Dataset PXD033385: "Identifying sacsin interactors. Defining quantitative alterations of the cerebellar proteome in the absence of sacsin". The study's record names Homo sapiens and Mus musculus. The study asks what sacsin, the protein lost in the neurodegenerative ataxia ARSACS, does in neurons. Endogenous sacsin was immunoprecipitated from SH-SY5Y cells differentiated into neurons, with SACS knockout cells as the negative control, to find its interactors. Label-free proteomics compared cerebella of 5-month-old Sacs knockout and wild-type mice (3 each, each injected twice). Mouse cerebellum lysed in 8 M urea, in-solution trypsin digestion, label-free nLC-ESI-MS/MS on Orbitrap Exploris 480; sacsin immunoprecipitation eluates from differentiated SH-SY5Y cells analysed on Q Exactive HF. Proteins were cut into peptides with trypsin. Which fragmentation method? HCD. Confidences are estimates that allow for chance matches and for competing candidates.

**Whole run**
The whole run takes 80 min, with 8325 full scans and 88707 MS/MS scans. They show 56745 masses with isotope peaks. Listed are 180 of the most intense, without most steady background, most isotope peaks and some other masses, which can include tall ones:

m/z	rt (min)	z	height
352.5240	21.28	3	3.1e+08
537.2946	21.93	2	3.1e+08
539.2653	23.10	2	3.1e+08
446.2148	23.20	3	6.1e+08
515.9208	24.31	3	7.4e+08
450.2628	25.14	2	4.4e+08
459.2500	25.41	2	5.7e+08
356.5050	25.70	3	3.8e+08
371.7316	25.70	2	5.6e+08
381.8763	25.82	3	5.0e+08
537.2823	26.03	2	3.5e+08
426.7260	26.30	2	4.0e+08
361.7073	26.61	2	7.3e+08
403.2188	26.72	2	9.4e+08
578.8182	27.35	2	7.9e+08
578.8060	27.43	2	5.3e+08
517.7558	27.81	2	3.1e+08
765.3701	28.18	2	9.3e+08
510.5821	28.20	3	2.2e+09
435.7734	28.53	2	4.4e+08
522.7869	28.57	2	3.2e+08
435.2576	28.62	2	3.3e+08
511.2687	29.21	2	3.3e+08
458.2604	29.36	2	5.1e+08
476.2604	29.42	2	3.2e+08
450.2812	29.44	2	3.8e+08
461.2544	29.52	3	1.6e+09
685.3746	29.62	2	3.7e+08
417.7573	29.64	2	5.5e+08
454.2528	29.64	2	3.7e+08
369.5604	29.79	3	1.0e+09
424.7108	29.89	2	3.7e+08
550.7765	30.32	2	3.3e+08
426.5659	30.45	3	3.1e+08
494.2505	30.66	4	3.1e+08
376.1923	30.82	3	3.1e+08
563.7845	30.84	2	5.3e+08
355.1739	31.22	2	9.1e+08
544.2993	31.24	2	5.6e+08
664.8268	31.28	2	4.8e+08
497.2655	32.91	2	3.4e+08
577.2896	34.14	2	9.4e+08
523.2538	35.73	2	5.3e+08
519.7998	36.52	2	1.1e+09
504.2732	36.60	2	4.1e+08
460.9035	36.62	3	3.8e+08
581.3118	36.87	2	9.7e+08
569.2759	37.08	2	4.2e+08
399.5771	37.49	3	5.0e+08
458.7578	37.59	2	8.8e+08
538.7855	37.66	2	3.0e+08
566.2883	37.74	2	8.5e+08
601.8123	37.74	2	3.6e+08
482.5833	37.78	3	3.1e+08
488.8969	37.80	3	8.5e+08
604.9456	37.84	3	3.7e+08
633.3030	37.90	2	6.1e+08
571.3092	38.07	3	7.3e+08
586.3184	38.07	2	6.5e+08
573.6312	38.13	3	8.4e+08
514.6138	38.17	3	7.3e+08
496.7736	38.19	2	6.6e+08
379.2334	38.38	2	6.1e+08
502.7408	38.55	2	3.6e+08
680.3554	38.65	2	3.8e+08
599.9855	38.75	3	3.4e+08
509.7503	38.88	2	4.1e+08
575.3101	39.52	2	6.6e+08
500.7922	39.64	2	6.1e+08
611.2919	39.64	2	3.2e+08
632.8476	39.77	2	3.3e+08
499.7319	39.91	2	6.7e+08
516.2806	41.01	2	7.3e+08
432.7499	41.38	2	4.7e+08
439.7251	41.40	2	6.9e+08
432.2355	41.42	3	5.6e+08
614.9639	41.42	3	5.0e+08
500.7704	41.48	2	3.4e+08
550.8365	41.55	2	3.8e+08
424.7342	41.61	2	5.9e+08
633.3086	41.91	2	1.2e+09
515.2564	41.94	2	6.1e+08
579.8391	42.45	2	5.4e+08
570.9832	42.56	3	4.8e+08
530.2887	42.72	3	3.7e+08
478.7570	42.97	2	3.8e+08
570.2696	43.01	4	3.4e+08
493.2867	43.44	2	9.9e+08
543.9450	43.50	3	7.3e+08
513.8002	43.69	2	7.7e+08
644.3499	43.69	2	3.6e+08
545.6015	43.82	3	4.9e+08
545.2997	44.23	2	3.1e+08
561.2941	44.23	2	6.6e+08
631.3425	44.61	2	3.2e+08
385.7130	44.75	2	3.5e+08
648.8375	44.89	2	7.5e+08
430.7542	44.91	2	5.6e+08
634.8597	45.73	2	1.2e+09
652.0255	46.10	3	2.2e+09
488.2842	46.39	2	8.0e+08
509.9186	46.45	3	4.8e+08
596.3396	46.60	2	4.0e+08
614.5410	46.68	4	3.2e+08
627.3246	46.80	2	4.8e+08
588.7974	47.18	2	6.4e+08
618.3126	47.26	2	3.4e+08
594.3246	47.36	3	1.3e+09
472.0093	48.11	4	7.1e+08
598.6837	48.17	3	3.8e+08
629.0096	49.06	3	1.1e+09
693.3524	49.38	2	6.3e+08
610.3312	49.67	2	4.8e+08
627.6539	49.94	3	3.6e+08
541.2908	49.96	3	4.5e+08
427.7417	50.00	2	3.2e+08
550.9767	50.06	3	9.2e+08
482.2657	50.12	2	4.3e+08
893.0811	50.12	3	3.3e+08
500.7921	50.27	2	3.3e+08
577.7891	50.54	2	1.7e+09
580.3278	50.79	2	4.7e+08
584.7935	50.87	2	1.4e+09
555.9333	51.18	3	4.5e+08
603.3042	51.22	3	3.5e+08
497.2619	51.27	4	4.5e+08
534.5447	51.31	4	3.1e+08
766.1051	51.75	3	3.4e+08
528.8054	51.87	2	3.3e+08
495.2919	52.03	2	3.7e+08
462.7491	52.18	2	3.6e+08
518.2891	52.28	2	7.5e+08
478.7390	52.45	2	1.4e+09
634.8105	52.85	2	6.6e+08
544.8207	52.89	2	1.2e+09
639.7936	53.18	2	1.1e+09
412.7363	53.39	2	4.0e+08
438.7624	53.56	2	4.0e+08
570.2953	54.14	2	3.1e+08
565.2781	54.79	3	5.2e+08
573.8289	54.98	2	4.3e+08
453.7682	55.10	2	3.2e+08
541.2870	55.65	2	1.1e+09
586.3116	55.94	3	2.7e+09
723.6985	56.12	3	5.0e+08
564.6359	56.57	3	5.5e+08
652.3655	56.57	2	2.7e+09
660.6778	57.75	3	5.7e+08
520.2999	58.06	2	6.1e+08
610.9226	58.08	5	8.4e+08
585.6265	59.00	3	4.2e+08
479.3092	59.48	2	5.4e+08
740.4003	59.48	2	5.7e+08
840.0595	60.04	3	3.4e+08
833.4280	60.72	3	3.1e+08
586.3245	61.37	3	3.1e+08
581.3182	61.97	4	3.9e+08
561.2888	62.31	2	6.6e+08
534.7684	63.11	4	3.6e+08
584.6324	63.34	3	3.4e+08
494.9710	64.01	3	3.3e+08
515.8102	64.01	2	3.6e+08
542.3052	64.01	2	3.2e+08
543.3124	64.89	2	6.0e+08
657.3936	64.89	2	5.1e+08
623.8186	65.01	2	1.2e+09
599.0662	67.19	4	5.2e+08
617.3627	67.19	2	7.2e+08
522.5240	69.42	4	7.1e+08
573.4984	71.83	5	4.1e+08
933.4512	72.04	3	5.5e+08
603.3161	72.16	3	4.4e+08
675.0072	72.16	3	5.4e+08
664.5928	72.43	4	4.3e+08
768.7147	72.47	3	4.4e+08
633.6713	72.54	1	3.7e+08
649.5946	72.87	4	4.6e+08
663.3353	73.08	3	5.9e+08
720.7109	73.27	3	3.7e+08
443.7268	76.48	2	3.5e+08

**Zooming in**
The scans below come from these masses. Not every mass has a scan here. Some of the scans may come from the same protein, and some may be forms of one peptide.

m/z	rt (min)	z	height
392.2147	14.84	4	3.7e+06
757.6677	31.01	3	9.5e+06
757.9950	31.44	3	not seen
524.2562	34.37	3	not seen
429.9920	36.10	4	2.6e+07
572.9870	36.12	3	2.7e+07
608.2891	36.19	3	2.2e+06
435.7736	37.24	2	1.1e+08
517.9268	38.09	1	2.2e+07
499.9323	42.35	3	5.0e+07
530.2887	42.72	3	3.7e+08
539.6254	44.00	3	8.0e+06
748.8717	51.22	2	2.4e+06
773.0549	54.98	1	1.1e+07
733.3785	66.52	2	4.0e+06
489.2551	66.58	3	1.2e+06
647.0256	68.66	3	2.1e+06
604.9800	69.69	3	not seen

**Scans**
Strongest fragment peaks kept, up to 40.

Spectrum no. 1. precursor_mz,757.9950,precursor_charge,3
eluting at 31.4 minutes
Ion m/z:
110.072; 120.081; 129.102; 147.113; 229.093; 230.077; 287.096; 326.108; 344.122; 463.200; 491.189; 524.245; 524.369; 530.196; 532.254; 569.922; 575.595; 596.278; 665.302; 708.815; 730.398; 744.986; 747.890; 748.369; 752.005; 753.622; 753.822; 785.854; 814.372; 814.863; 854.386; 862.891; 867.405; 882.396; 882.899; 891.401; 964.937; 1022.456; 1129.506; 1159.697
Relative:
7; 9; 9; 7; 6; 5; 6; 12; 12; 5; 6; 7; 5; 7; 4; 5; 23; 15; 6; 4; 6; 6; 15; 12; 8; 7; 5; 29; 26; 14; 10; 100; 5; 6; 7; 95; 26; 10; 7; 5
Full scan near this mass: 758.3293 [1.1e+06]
Peptide: GGGGN(+0.98)FGPGPGSNFRGGSDGYGSGR
Assignment confidence: 0.85
Protein: Heterogeneous nuclear ribonucleoproteins A2/B1 (Hnrnpa2b1, O88569)
Ion assignments: 120.081 (Imm-F); 229.093 (b4); 230.077 (GGN(+0.98) internal); 287.096 (GGGN(+0.98) internal); 326.108 (b5-H2O); 344.122 (b5); 491.189 (b6); 530.196 (b7-H2O); 596.278 (y6); 665.302 (y13^2+); 708.815 (y14^2+); 785.854 (y16^2+); 814.372 (y17^2+); 854.386 (y18-NH3^2+); 862.891 (y18^2+); 882.396 (y19-H2O^2+); 882.899 (y19-H2O^2+ M+1); 891.401 (y19^2+); 964.937 (y20^2+); 1022.456 (y21^2+)

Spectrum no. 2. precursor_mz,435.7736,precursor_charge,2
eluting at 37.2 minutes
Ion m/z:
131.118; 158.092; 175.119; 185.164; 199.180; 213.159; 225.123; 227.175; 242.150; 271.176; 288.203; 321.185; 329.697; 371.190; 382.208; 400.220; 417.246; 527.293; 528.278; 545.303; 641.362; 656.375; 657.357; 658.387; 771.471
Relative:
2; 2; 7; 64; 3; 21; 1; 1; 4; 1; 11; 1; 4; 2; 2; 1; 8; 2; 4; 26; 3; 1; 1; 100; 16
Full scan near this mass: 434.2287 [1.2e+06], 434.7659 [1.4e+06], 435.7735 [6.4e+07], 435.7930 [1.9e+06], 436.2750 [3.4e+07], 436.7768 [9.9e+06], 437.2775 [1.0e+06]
Peptide: VILQELR
Assignment confidence: 0.95
Protein: Ubiquitin-conjugating enzyme E2 variant 2 (Ube2v2, Q9D2M8) (or a close relative)
Ion assignments: 158.092 (y1-NH3); 175.119 (y1); 185.164 (a2); 199.180 (IL-CO internal); 213.159 (b2); 227.175 (IL internal); 242.150 (LQ internal); 271.176 (y2-NH3); 288.203 (y2); 321.185 (y5-NH3^2+); 329.697 (y5^2+); 371.190 (LQE internal); 400.220 (y3-NH3); 417.246 (y3); 527.293 (y4-H2O); 528.278 (y4-NH3); 545.303 (y4); 641.362 (y5-NH3); 658.387 (y5); 771.471 (y6)

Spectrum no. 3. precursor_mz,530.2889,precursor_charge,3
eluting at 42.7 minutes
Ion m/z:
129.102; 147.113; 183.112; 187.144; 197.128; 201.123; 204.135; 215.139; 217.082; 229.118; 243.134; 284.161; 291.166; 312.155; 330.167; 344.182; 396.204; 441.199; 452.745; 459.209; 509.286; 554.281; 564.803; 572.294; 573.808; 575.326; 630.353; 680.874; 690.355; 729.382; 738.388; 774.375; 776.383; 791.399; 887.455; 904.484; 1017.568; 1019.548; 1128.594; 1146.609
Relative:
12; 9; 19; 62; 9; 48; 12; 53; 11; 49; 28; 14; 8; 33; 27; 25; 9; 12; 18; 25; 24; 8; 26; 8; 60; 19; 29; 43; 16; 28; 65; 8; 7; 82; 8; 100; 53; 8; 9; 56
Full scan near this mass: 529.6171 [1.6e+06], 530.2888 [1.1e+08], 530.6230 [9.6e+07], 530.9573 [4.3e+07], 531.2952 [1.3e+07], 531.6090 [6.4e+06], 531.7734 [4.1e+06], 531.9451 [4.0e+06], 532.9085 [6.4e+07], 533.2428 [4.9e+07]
Peptide: IDTIEIITDRQSGK
Assignment confidence: 0.99
Protein: Heterogeneous nuclear ribonucleoproteins A2/B1 (Hnrnpa2b1, O88569)
Ion assignments: 129.102 (y1-H2O); 147.113 (y1); 187.144 (TI-CO internal); 197.128 (TI-H2O internal); 201.123 (a2); 204.135 (y2); 215.139 (TI internal); 217.082 (DT internal); 229.118 (b2); 243.134 (IE internal); 291.166 (y3); 312.155 (b3-H2O); 330.167 (b3); 344.182 (TIE internal); 396.204 (y7^2+); 452.745 (y8^2+); 459.209 (DTIE internal); 509.286 (y9^2+); 554.281 (b5-H2O); 564.803 (y10-H2O^2+); 572.294 (b5); 573.808 (y10^2+); 575.326 (y5); 630.353 (y11^2+); 680.874 (y12^2+); 690.355 (y6); 729.382 (y13-H2O^2+); 738.388 (y13^2+); 774.375 (y7-NH3); 791.399 (y7); 887.455 (y8-NH3); 904.484 (y8); 1017.568 (y9); 1128.594 (y10-H2O); 1146.609 (y10)

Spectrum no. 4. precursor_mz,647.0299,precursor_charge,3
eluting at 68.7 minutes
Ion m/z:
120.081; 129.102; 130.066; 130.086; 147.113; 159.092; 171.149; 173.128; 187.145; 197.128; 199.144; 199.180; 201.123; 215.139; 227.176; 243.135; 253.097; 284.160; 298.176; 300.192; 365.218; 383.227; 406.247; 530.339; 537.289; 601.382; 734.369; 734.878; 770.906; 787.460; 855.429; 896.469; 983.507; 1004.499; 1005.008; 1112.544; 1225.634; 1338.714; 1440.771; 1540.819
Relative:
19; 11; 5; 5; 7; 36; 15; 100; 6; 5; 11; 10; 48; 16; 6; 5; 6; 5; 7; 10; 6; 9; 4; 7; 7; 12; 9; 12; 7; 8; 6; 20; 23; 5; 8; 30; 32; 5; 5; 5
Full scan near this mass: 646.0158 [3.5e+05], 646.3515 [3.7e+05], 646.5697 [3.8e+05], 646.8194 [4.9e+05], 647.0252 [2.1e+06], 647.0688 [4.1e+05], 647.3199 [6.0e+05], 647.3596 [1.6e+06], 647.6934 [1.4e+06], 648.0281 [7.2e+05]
Peptide: TVVVTTILESPYVMMKK
Assignment confidence: 0.90
Protein: Glutamate receptor 2 (Gria2, P23819)
Ion assignments: 129.102 (y1-H2O); 130.086 (y1-NH3); 147.113 (y1); 171.149 (VV-CO internal); 173.128 (a2); 187.145 (TI-CO internal); 197.128 (TI-H2O internal); 199.144 (VV internal); 199.180 (IL-CO internal); 201.123 (b2); 215.139 (TI internal); 227.176 (IL internal); 243.135 (LE internal); 300.192 (b3); 406.247 (y3); 537.289 (y4); 770.906 (y13^2+); 896.469 (y7); 983.507 (y8); 1112.544 (y9); 1225.634 (y10); 1338.714 (y11); 1540.819 (y13)

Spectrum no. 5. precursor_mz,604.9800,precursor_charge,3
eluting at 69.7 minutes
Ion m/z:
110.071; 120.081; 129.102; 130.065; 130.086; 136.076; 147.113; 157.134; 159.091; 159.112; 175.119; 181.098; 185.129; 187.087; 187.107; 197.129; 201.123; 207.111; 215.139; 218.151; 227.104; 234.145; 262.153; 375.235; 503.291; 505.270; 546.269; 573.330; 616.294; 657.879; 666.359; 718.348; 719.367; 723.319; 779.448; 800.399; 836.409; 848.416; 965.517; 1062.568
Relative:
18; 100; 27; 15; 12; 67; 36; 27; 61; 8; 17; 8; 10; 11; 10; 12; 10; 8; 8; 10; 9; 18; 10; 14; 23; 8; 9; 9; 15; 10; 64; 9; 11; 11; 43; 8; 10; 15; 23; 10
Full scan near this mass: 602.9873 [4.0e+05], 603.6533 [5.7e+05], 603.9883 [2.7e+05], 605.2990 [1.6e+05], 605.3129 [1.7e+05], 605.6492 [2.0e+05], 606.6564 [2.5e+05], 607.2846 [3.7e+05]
Peptide: VSLEQQYWLYQLSR
Assignment confidence: 0.99
Protein: Spectrin beta chain (Sptbn4, Q8VIE5)
Ion assignments: 136.076 (Imm-Y); 159.091 (Imm-W); 159.112 (a2); 175.119 (y1); 187.107 (b2); 201.123 (SL internal); 262.153 (y2); 375.235 (y3); 503.291 (y4); 666.359 (y5); 779.448 (y6); 848.416 (b7); 965.517 (y7)

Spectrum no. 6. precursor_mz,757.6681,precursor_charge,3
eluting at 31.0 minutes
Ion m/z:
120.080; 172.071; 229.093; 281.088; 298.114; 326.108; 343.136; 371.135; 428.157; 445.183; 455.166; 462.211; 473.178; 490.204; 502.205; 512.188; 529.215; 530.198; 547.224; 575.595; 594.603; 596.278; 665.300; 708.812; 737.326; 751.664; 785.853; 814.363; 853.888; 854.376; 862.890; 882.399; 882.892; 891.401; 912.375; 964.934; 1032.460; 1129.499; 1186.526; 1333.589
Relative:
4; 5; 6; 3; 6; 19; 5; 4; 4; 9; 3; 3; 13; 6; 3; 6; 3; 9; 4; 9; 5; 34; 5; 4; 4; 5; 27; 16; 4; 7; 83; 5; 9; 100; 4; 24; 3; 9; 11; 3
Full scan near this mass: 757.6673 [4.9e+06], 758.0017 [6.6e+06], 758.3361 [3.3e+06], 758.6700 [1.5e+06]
Against scan 1, the neutral mass is about 0.98 Da lighter. Recurring here: that scan's b4, y6, y13^2+, y16^2+, y17^2+, y18^2+, y19^2+ and y20^2+. Shifted by that mass: that scan's b5 to 343.136, b6 to 490.204.
Peptide: GGGGNFGPGPGSNFRGGSDGYGSGR
Assignment confidence: 0.99
Protein: Heterogeneous nuclear ribonucleoproteins A2/B1 (Hnrnpa2b1, O88569)
Ion assignments: 120.080 (Imm-F); 172.071 (b3); 229.093 (b4); 326.108 (b5-NH3); 343.136 (b5); 462.211 (a6); 473.178 (b6-NH3); 490.204 (b6); 529.215 (b7-H2O); 530.198 (b7-NH3); 547.224 (b7); 596.278 (y6); 665.300 (y13^2+); 737.326 (b17^2+); 751.664 (precursor-H2O^3+); 785.853 (y16^2+); 814.363 (y17^2+); 853.888 (y18-H2O^2+); 854.376 (y18-NH3^2+); 862.890 (y18^2+); 882.399 (y19-H2O^2+); 882.892 (y19-NH3^2+); 891.401 (y19^2+); 912.375 (y10); 964.934 (y20^2+)

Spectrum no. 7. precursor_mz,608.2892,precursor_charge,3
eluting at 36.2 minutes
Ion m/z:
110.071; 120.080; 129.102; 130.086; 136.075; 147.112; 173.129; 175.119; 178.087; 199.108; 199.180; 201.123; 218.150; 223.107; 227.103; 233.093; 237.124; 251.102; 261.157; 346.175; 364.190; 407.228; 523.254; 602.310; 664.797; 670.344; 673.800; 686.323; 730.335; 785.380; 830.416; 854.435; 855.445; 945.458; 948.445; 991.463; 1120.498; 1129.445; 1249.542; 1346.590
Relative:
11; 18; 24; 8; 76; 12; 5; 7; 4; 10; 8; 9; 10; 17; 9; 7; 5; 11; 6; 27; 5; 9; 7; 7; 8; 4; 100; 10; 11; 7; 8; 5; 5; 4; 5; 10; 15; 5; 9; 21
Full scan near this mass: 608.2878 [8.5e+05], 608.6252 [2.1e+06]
Peptide: YSLIPEEEEEKEEAK
Assignment confidence: 0.99
Protein: Zinc finger CCHC domain-containing protein 17 (Zcchc17, Q9ESX4)
Ion assignments: 129.102 (y1-H2O); 130.086 (y1-NH3); 136.075 (Imm-Y); 147.112 (y1); 199.108 (PE-CO internal); 201.123 (y2-NH3); 218.150 (y2); 223.107 (a2); 227.103 (PE internal); 233.093 (b2-H2O); 251.102 (b2); 346.175 (b3-H2O); 364.190 (b3); 664.797 (y11-H2O^2+); 673.800 (y11^2+); 730.335 (y12^2+); 991.463 (y8); 1120.498 (y9); 1249.542 (y10); 1346.590 (y11)

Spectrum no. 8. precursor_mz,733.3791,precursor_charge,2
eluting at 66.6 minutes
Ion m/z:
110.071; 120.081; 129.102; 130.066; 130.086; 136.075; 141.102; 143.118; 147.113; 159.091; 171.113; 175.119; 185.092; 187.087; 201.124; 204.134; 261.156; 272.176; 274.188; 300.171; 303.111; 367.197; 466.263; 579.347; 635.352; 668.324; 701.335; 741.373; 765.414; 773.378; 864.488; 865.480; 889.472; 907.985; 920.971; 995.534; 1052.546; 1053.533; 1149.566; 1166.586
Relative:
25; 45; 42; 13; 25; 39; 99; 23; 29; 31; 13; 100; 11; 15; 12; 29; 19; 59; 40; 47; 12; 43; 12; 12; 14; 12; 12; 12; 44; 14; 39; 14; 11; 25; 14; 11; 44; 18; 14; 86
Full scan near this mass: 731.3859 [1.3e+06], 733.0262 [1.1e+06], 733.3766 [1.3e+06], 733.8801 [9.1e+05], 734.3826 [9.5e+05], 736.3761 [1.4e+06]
Peptide: IWNGMVGELVYGK
Assignment confidence: 0.99
Protein: Glutamate receptor 2 (Gria2, P23819) (or a close relative)
Ion assignments: 129.102 (y1-H2O); 130.086 (y1-NH3); 136.075 (Imm-Y); 147.113 (y1); 159.091 (Imm-W); 204.134 (y2); 272.176 (a2); 300.171 (b2); 303.111 (NGM internal); 367.197 (y3); 466.263 (y4); 579.347 (y5); 668.324 (y12-NH3^2+); 701.335 (b6); 765.414 (y7); 864.488 (y8); 995.534 (y9); 1052.546 (y10); 1149.566 (y11-NH3); 1166.586 (y11)

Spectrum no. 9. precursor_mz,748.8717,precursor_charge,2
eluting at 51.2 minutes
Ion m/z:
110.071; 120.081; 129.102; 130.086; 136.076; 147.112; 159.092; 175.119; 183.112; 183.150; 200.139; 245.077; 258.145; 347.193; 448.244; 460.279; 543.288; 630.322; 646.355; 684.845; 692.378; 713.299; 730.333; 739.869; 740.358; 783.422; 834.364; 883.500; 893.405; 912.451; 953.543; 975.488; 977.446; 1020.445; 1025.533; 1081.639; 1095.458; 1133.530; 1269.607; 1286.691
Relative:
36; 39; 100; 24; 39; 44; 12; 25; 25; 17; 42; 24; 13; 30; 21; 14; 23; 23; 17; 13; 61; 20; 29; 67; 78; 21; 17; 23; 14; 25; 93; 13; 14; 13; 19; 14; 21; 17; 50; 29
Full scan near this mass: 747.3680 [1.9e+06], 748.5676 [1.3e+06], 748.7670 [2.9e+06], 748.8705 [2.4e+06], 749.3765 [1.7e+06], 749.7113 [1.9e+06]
Peptide: QVDELEHWIAEK
Assignment confidence: 0.99
Protein: Spectrin beta chain (Sptbn4, Q8VIE5)
Ion assignments: 110.071 (Imm-H); 129.102 (y1-H2O); 130.086 (y1-NH3); 147.112 (y1); 159.092 (Imm-W); 200.139 (a2); 245.077 (DE internal); 258.145 (y2-H2O); 347.193 (y3); 460.279 (y4); 646.355 (y5); 684.845 (y11^2+); 739.869 (precursor-H2O^2+); 740.358 (precursor-NH3^2+); 783.422 (y6); 834.364 (b7-NH3); 912.451 (y7); 1020.445 (b8-NH3); 1025.533 (y8); 1133.530 (b9-NH3); 1269.607 (y10)

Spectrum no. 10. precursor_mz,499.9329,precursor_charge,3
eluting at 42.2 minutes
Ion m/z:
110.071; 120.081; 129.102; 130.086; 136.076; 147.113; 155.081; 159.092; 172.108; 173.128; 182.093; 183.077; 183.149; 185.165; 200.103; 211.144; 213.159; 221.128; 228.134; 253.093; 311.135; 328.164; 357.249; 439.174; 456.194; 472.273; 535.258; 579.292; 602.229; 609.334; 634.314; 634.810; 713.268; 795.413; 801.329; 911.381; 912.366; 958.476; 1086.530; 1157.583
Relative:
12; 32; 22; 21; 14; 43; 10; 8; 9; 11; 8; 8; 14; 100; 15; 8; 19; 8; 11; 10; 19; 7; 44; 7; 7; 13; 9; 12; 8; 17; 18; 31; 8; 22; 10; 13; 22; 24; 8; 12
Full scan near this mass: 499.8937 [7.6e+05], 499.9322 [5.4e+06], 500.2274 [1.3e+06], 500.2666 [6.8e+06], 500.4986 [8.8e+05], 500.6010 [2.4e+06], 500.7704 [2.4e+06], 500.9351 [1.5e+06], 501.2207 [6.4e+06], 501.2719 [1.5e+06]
Peptide: LVQAQYWHDPIK
Assignment confidence: 0.99
Protein: Palmitoyl-protein thioesterase 1 (Ppt1, O88531)
Ion assignments: 110.071 (Imm-H); 129.102 (y1-H2O); 130.086 (y1-NH3); 136.076 (Imm-Y); 147.113 (y1); 159.092 (Imm-W); 172.108 (QA-CO internal); 183.149 (PI-CO internal); 185.165 (a2); 200.103 (QA internal); 211.144 (PI internal); 213.159 (b2); 228.134 (VQ internal); 253.093 (HD internal); 357.249 (y3); 439.174 (WHD internal); 472.273 (y4); 535.258 (y8-NH3^2+); 579.292 (y9^2+); 609.334 (y5); 634.314 (y10-H2O^2+); 634.810 (y10-NH3^2+); 795.413 (y6); 958.476 (y7); 1086.530 (y8)

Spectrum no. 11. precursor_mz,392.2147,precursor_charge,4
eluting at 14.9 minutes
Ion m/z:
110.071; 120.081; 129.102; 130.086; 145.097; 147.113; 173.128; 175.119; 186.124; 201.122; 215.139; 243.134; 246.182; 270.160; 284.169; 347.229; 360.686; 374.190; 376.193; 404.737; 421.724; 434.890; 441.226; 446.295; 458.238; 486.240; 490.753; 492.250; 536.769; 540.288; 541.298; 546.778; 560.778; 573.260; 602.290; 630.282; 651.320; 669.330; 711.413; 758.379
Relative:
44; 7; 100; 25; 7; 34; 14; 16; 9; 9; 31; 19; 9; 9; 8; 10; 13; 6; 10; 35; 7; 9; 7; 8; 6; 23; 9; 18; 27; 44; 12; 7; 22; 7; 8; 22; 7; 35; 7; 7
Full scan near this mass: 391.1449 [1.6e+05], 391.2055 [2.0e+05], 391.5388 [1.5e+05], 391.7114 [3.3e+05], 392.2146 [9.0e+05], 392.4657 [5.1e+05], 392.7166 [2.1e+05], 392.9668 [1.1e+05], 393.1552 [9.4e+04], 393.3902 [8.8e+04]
Peptide: AREESGKPGAHVTVK
Assignment confidence: 0.99
Protein: Heterogeneous nuclear ribonucleoproteins A2/B1 (Hnrnpa2b1, O88569)
Ion assignments: 110.071 (Imm-H); 129.102 (y1-H2O); 130.086 (y1-NH3); 147.113 (y1); 173.128 (VT-CO internal); 186.124 (GK internal); 201.122 (VT internal); 215.139 (y4-NH3^2+); 246.182 (y2); 270.160 (y8^3+); 347.229 (y3); 374.190 (b11^3+); 404.737 (y8^2+); 446.295 (y4); 492.250 (b10^2+); 560.778 (b11^2+); 573.260 (b5); 602.290 (a6); 630.282 (b6); 711.413 (y7); 758.379 (b7)

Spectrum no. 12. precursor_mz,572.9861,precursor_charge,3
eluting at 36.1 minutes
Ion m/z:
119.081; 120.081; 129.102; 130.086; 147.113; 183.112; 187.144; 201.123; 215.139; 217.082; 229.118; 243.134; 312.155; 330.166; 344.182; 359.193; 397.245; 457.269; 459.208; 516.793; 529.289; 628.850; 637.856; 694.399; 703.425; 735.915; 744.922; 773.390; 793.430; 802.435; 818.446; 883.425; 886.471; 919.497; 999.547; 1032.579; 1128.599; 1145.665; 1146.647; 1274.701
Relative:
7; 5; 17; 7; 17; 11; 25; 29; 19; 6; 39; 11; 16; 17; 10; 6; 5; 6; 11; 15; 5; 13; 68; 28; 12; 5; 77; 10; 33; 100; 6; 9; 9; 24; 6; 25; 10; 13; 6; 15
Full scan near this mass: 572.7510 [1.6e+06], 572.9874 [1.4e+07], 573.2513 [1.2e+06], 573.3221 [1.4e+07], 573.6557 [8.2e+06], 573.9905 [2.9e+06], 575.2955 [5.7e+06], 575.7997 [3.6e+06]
Against scan 3, the neutral mass is about 128.09 Da heavier. Shared peaks include scan 3's b2, b3 and y1. Shifted by that mass, divided by the ion's charge: that scan's y5 to 703.425 (y6 here), y6 to 818.446 (y7 here), y7 to 919.497 (y8 here), y8 to 1032.579 (y9 here), y8^2+ to 516.793 (y9^2+ here).
Peptide: IDTIEIITDRQSGKK
Assignment confidence: 0.99
Protein: Heterogeneous nuclear ribonucleoproteins A2/B1 (Hnrnpa2b1, O88569)
Ion assignments: 129.102 (y1-H2O); 130.086 (y1-NH3); 147.113 (y1); 187.144 (TI-CO internal); 201.123 (a2); 215.139 (TI internal); 217.082 (DT internal); 229.118 (b2); 243.134 (IE internal); 312.155 (b3-H2O); 330.166 (b3); 344.182 (TIE internal); 459.208 (DTIE internal); 516.793 (y9^2+); 628.850 (y11-H2O^2+); 637.856 (y11^2+); 694.399 (y12^2+); 703.425 (y6); 735.915 (y13-H2O^2+); 744.922 (y13^2+); 793.430 (y14-H2O^2+); 802.435 (y14^2+); 818.446 (y7); 919.497 (y8); 1032.579 (y9); 1145.665 (y10); 1274.701 (y11)

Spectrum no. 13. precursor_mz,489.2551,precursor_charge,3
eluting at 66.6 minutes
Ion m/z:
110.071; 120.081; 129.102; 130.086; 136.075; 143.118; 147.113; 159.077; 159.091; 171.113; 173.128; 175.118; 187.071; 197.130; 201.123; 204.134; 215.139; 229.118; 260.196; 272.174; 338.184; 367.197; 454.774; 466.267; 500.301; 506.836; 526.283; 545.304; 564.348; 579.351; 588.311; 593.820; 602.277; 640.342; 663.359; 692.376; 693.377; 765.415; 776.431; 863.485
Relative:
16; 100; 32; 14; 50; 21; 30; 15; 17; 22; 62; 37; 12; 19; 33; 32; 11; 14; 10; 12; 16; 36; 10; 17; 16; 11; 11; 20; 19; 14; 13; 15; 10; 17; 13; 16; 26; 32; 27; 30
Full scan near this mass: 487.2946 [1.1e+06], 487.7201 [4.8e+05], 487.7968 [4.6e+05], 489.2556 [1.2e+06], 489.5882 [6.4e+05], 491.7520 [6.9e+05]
The same neutral mass as scan 8, in a different charge state and at about the same time. Recurring here: scan 8's y1, y2, y3, y4, y5 and y7.
Peptide: IWNGMVGELVYGK
Assignment confidence: 0.99
Protein: Glutamate receptor 2 (Gria2, P23819) (or a close relative)
Ion assignments: 129.102 (y1-H2O); 130.086 (y1-NH3); 136.075 (Imm-Y); 147.113 (y1); 159.091 (Imm-W); 204.134 (y2); 272.174 (a2); 367.197 (y3); 466.267 (y4); 579.351 (y5); 602.277 (b5); 765.415 (y7)

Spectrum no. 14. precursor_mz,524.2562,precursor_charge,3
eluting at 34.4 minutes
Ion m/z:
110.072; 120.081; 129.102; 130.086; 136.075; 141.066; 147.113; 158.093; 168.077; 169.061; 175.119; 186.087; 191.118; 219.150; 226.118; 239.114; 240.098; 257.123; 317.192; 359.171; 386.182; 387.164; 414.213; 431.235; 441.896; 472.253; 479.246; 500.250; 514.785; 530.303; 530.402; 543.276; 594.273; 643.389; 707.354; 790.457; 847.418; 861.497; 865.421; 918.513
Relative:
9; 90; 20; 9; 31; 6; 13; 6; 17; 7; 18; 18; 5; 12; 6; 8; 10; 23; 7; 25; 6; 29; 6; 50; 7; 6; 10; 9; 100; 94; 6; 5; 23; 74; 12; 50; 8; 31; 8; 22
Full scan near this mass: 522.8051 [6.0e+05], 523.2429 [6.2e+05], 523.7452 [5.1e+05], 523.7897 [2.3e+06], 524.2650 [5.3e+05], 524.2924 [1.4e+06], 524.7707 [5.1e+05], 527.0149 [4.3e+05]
Peptide: QTEIAYGTLDSGSTK
Assignment confidence: 0.90
Protein: Glutamate receptor 2 (Gria2, P23819) (or a close relative)
Ion assignments: 129.102 (y1-H2O); 130.086 (y1-NH3); 136.075 (Imm-Y); 147.113 (y1); 479.246 (y5); 543.276 (b5); 594.273 (y6); 707.354 (y7); 847.418 (y9-H2O); 865.421 (y9)
Further peaks fit a co-eluting peptide: QGAFLVNAAR (2+), giving 175.119 (y1); 186.087 (b2); 257.123 (b3); 317.192 (y3); 431.235 (y4); 530.303 (y5); 643.389 (y6); 790.457 (y7); 861.497 (y8); 918.513 (y9)

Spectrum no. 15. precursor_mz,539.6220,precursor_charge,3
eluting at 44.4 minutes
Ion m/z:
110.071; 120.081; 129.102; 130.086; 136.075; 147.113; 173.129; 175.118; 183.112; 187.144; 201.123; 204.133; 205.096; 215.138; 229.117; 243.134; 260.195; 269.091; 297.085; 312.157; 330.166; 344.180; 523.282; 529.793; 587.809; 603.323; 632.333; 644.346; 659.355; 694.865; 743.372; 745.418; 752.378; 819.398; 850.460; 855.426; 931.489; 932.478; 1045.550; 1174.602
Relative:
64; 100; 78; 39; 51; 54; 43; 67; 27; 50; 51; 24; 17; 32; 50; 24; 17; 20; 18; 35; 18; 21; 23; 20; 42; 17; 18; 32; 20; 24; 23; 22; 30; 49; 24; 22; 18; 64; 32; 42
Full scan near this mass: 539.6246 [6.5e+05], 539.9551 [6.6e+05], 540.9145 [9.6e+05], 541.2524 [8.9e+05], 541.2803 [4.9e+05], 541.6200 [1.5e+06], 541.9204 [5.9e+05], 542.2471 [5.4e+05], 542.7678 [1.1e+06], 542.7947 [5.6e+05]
Compared with scan 3, this peptide measures about 28.00 Da heavier. The peaks in common include scan 3's b2, b3, y1 and y2. Moved by the same mass, divided by the ion's charge: that scan's y5 to 603.323, y7 to 819.398, y8 to 932.478, y9 to 1045.550, y9^2+ to 523.282.
Peptide: IDTIEIITDRQS(+27.99)GK
Assignment confidence: 0.85
Protein: Heterogeneous nuclear ribonucleoproteins A2/B1 (Hnrnpa2b1, O88569)
Ion assignments: 129.102 (y1-H2O); 130.086 (y1-NH3); 147.113 (y1); 187.144 (TI-CO internal); 201.123 (a2); 204.133 (y2); 215.138 (TI internal); 229.117 (b2); 243.134 (IE internal); 312.157 (b3-H2O); 330.166 (b3); 344.180 (TIE internal); 523.282 (y9^2+); 587.809 (y10^2+); 603.323 (y5); 644.346 (y11^2+); 694.865 (y12^2+); 743.372 (y13-H2O^2+); 752.378 (y13^2+); 819.398 (y7); 932.478 (y8); 1045.550 (y9); 1174.602 (y10)

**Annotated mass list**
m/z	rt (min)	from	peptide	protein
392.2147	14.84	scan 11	AREESGKPGAHVTVK	Hnrnpa2b1
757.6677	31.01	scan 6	GGGGNFGPGPGSNFRGGSDGYGSGR	Hnrnpa2b1
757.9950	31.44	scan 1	GGGGN(+0.98)FGPGPGSNFRGGSDGYGSGR	Hnrnpa2b1
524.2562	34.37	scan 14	QTEIAYGTLDSGSTK	Gria2 (or a close relative)
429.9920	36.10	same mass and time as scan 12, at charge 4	IDTIEIITDRQSGKK	Hnrnpa2b1
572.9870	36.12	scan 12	IDTIEIITDRQSGKK	Hnrnpa2b1
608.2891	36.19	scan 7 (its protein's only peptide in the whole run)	YSLIPEEEEEKEEAK	Zcchc17 (rests on one peptide)
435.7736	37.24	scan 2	VILQELR	Ube2v2 (or a close relative)
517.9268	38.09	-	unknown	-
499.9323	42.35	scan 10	LVQAQYWHDPIK	Ppt1
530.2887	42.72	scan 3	IDTIEIITDRQSGK	Hnrnpa2b1
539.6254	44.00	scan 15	IDTIEIITDRQS(+27.99)GK	Hnrnpa2b1
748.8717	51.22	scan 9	QVDELEHWIAEK	Sptbn4
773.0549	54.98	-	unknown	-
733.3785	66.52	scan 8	IWNGMVGELVYGK	Gria2 (or a close relative)
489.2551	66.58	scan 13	IWNGMVGELVYGK	Gria2 (or a close relative)
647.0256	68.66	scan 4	TVVVTTILESPYVMMKK	Gria2
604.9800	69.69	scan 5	VSLEQQYWLYQLSR	Sptbn4

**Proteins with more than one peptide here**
- Scans 1, 3, 6, 11, 12 and 15: 4 peptides of Heterogeneous nuclear ribonucleoproteins A2/B1 (Hnrnpa2b1, O88569). These scans cover residues 98-112, 138-152 and 214-238 of its 353 residues.
- Scans 4, 8, 13 and 14: 3 peptides of Glutamate receptor 2 (Gria2, P23819). These scans cover residues 415-431, 480-492 and 663-677 of its 883 residues. 2 of the peptides could also come from a close relative.
- Scans 5 and 9: 2 peptides of Spectrin beta chain (Sptbn4, Q8VIE5). These scans cover residues 1717-1742 of its 2561 residues.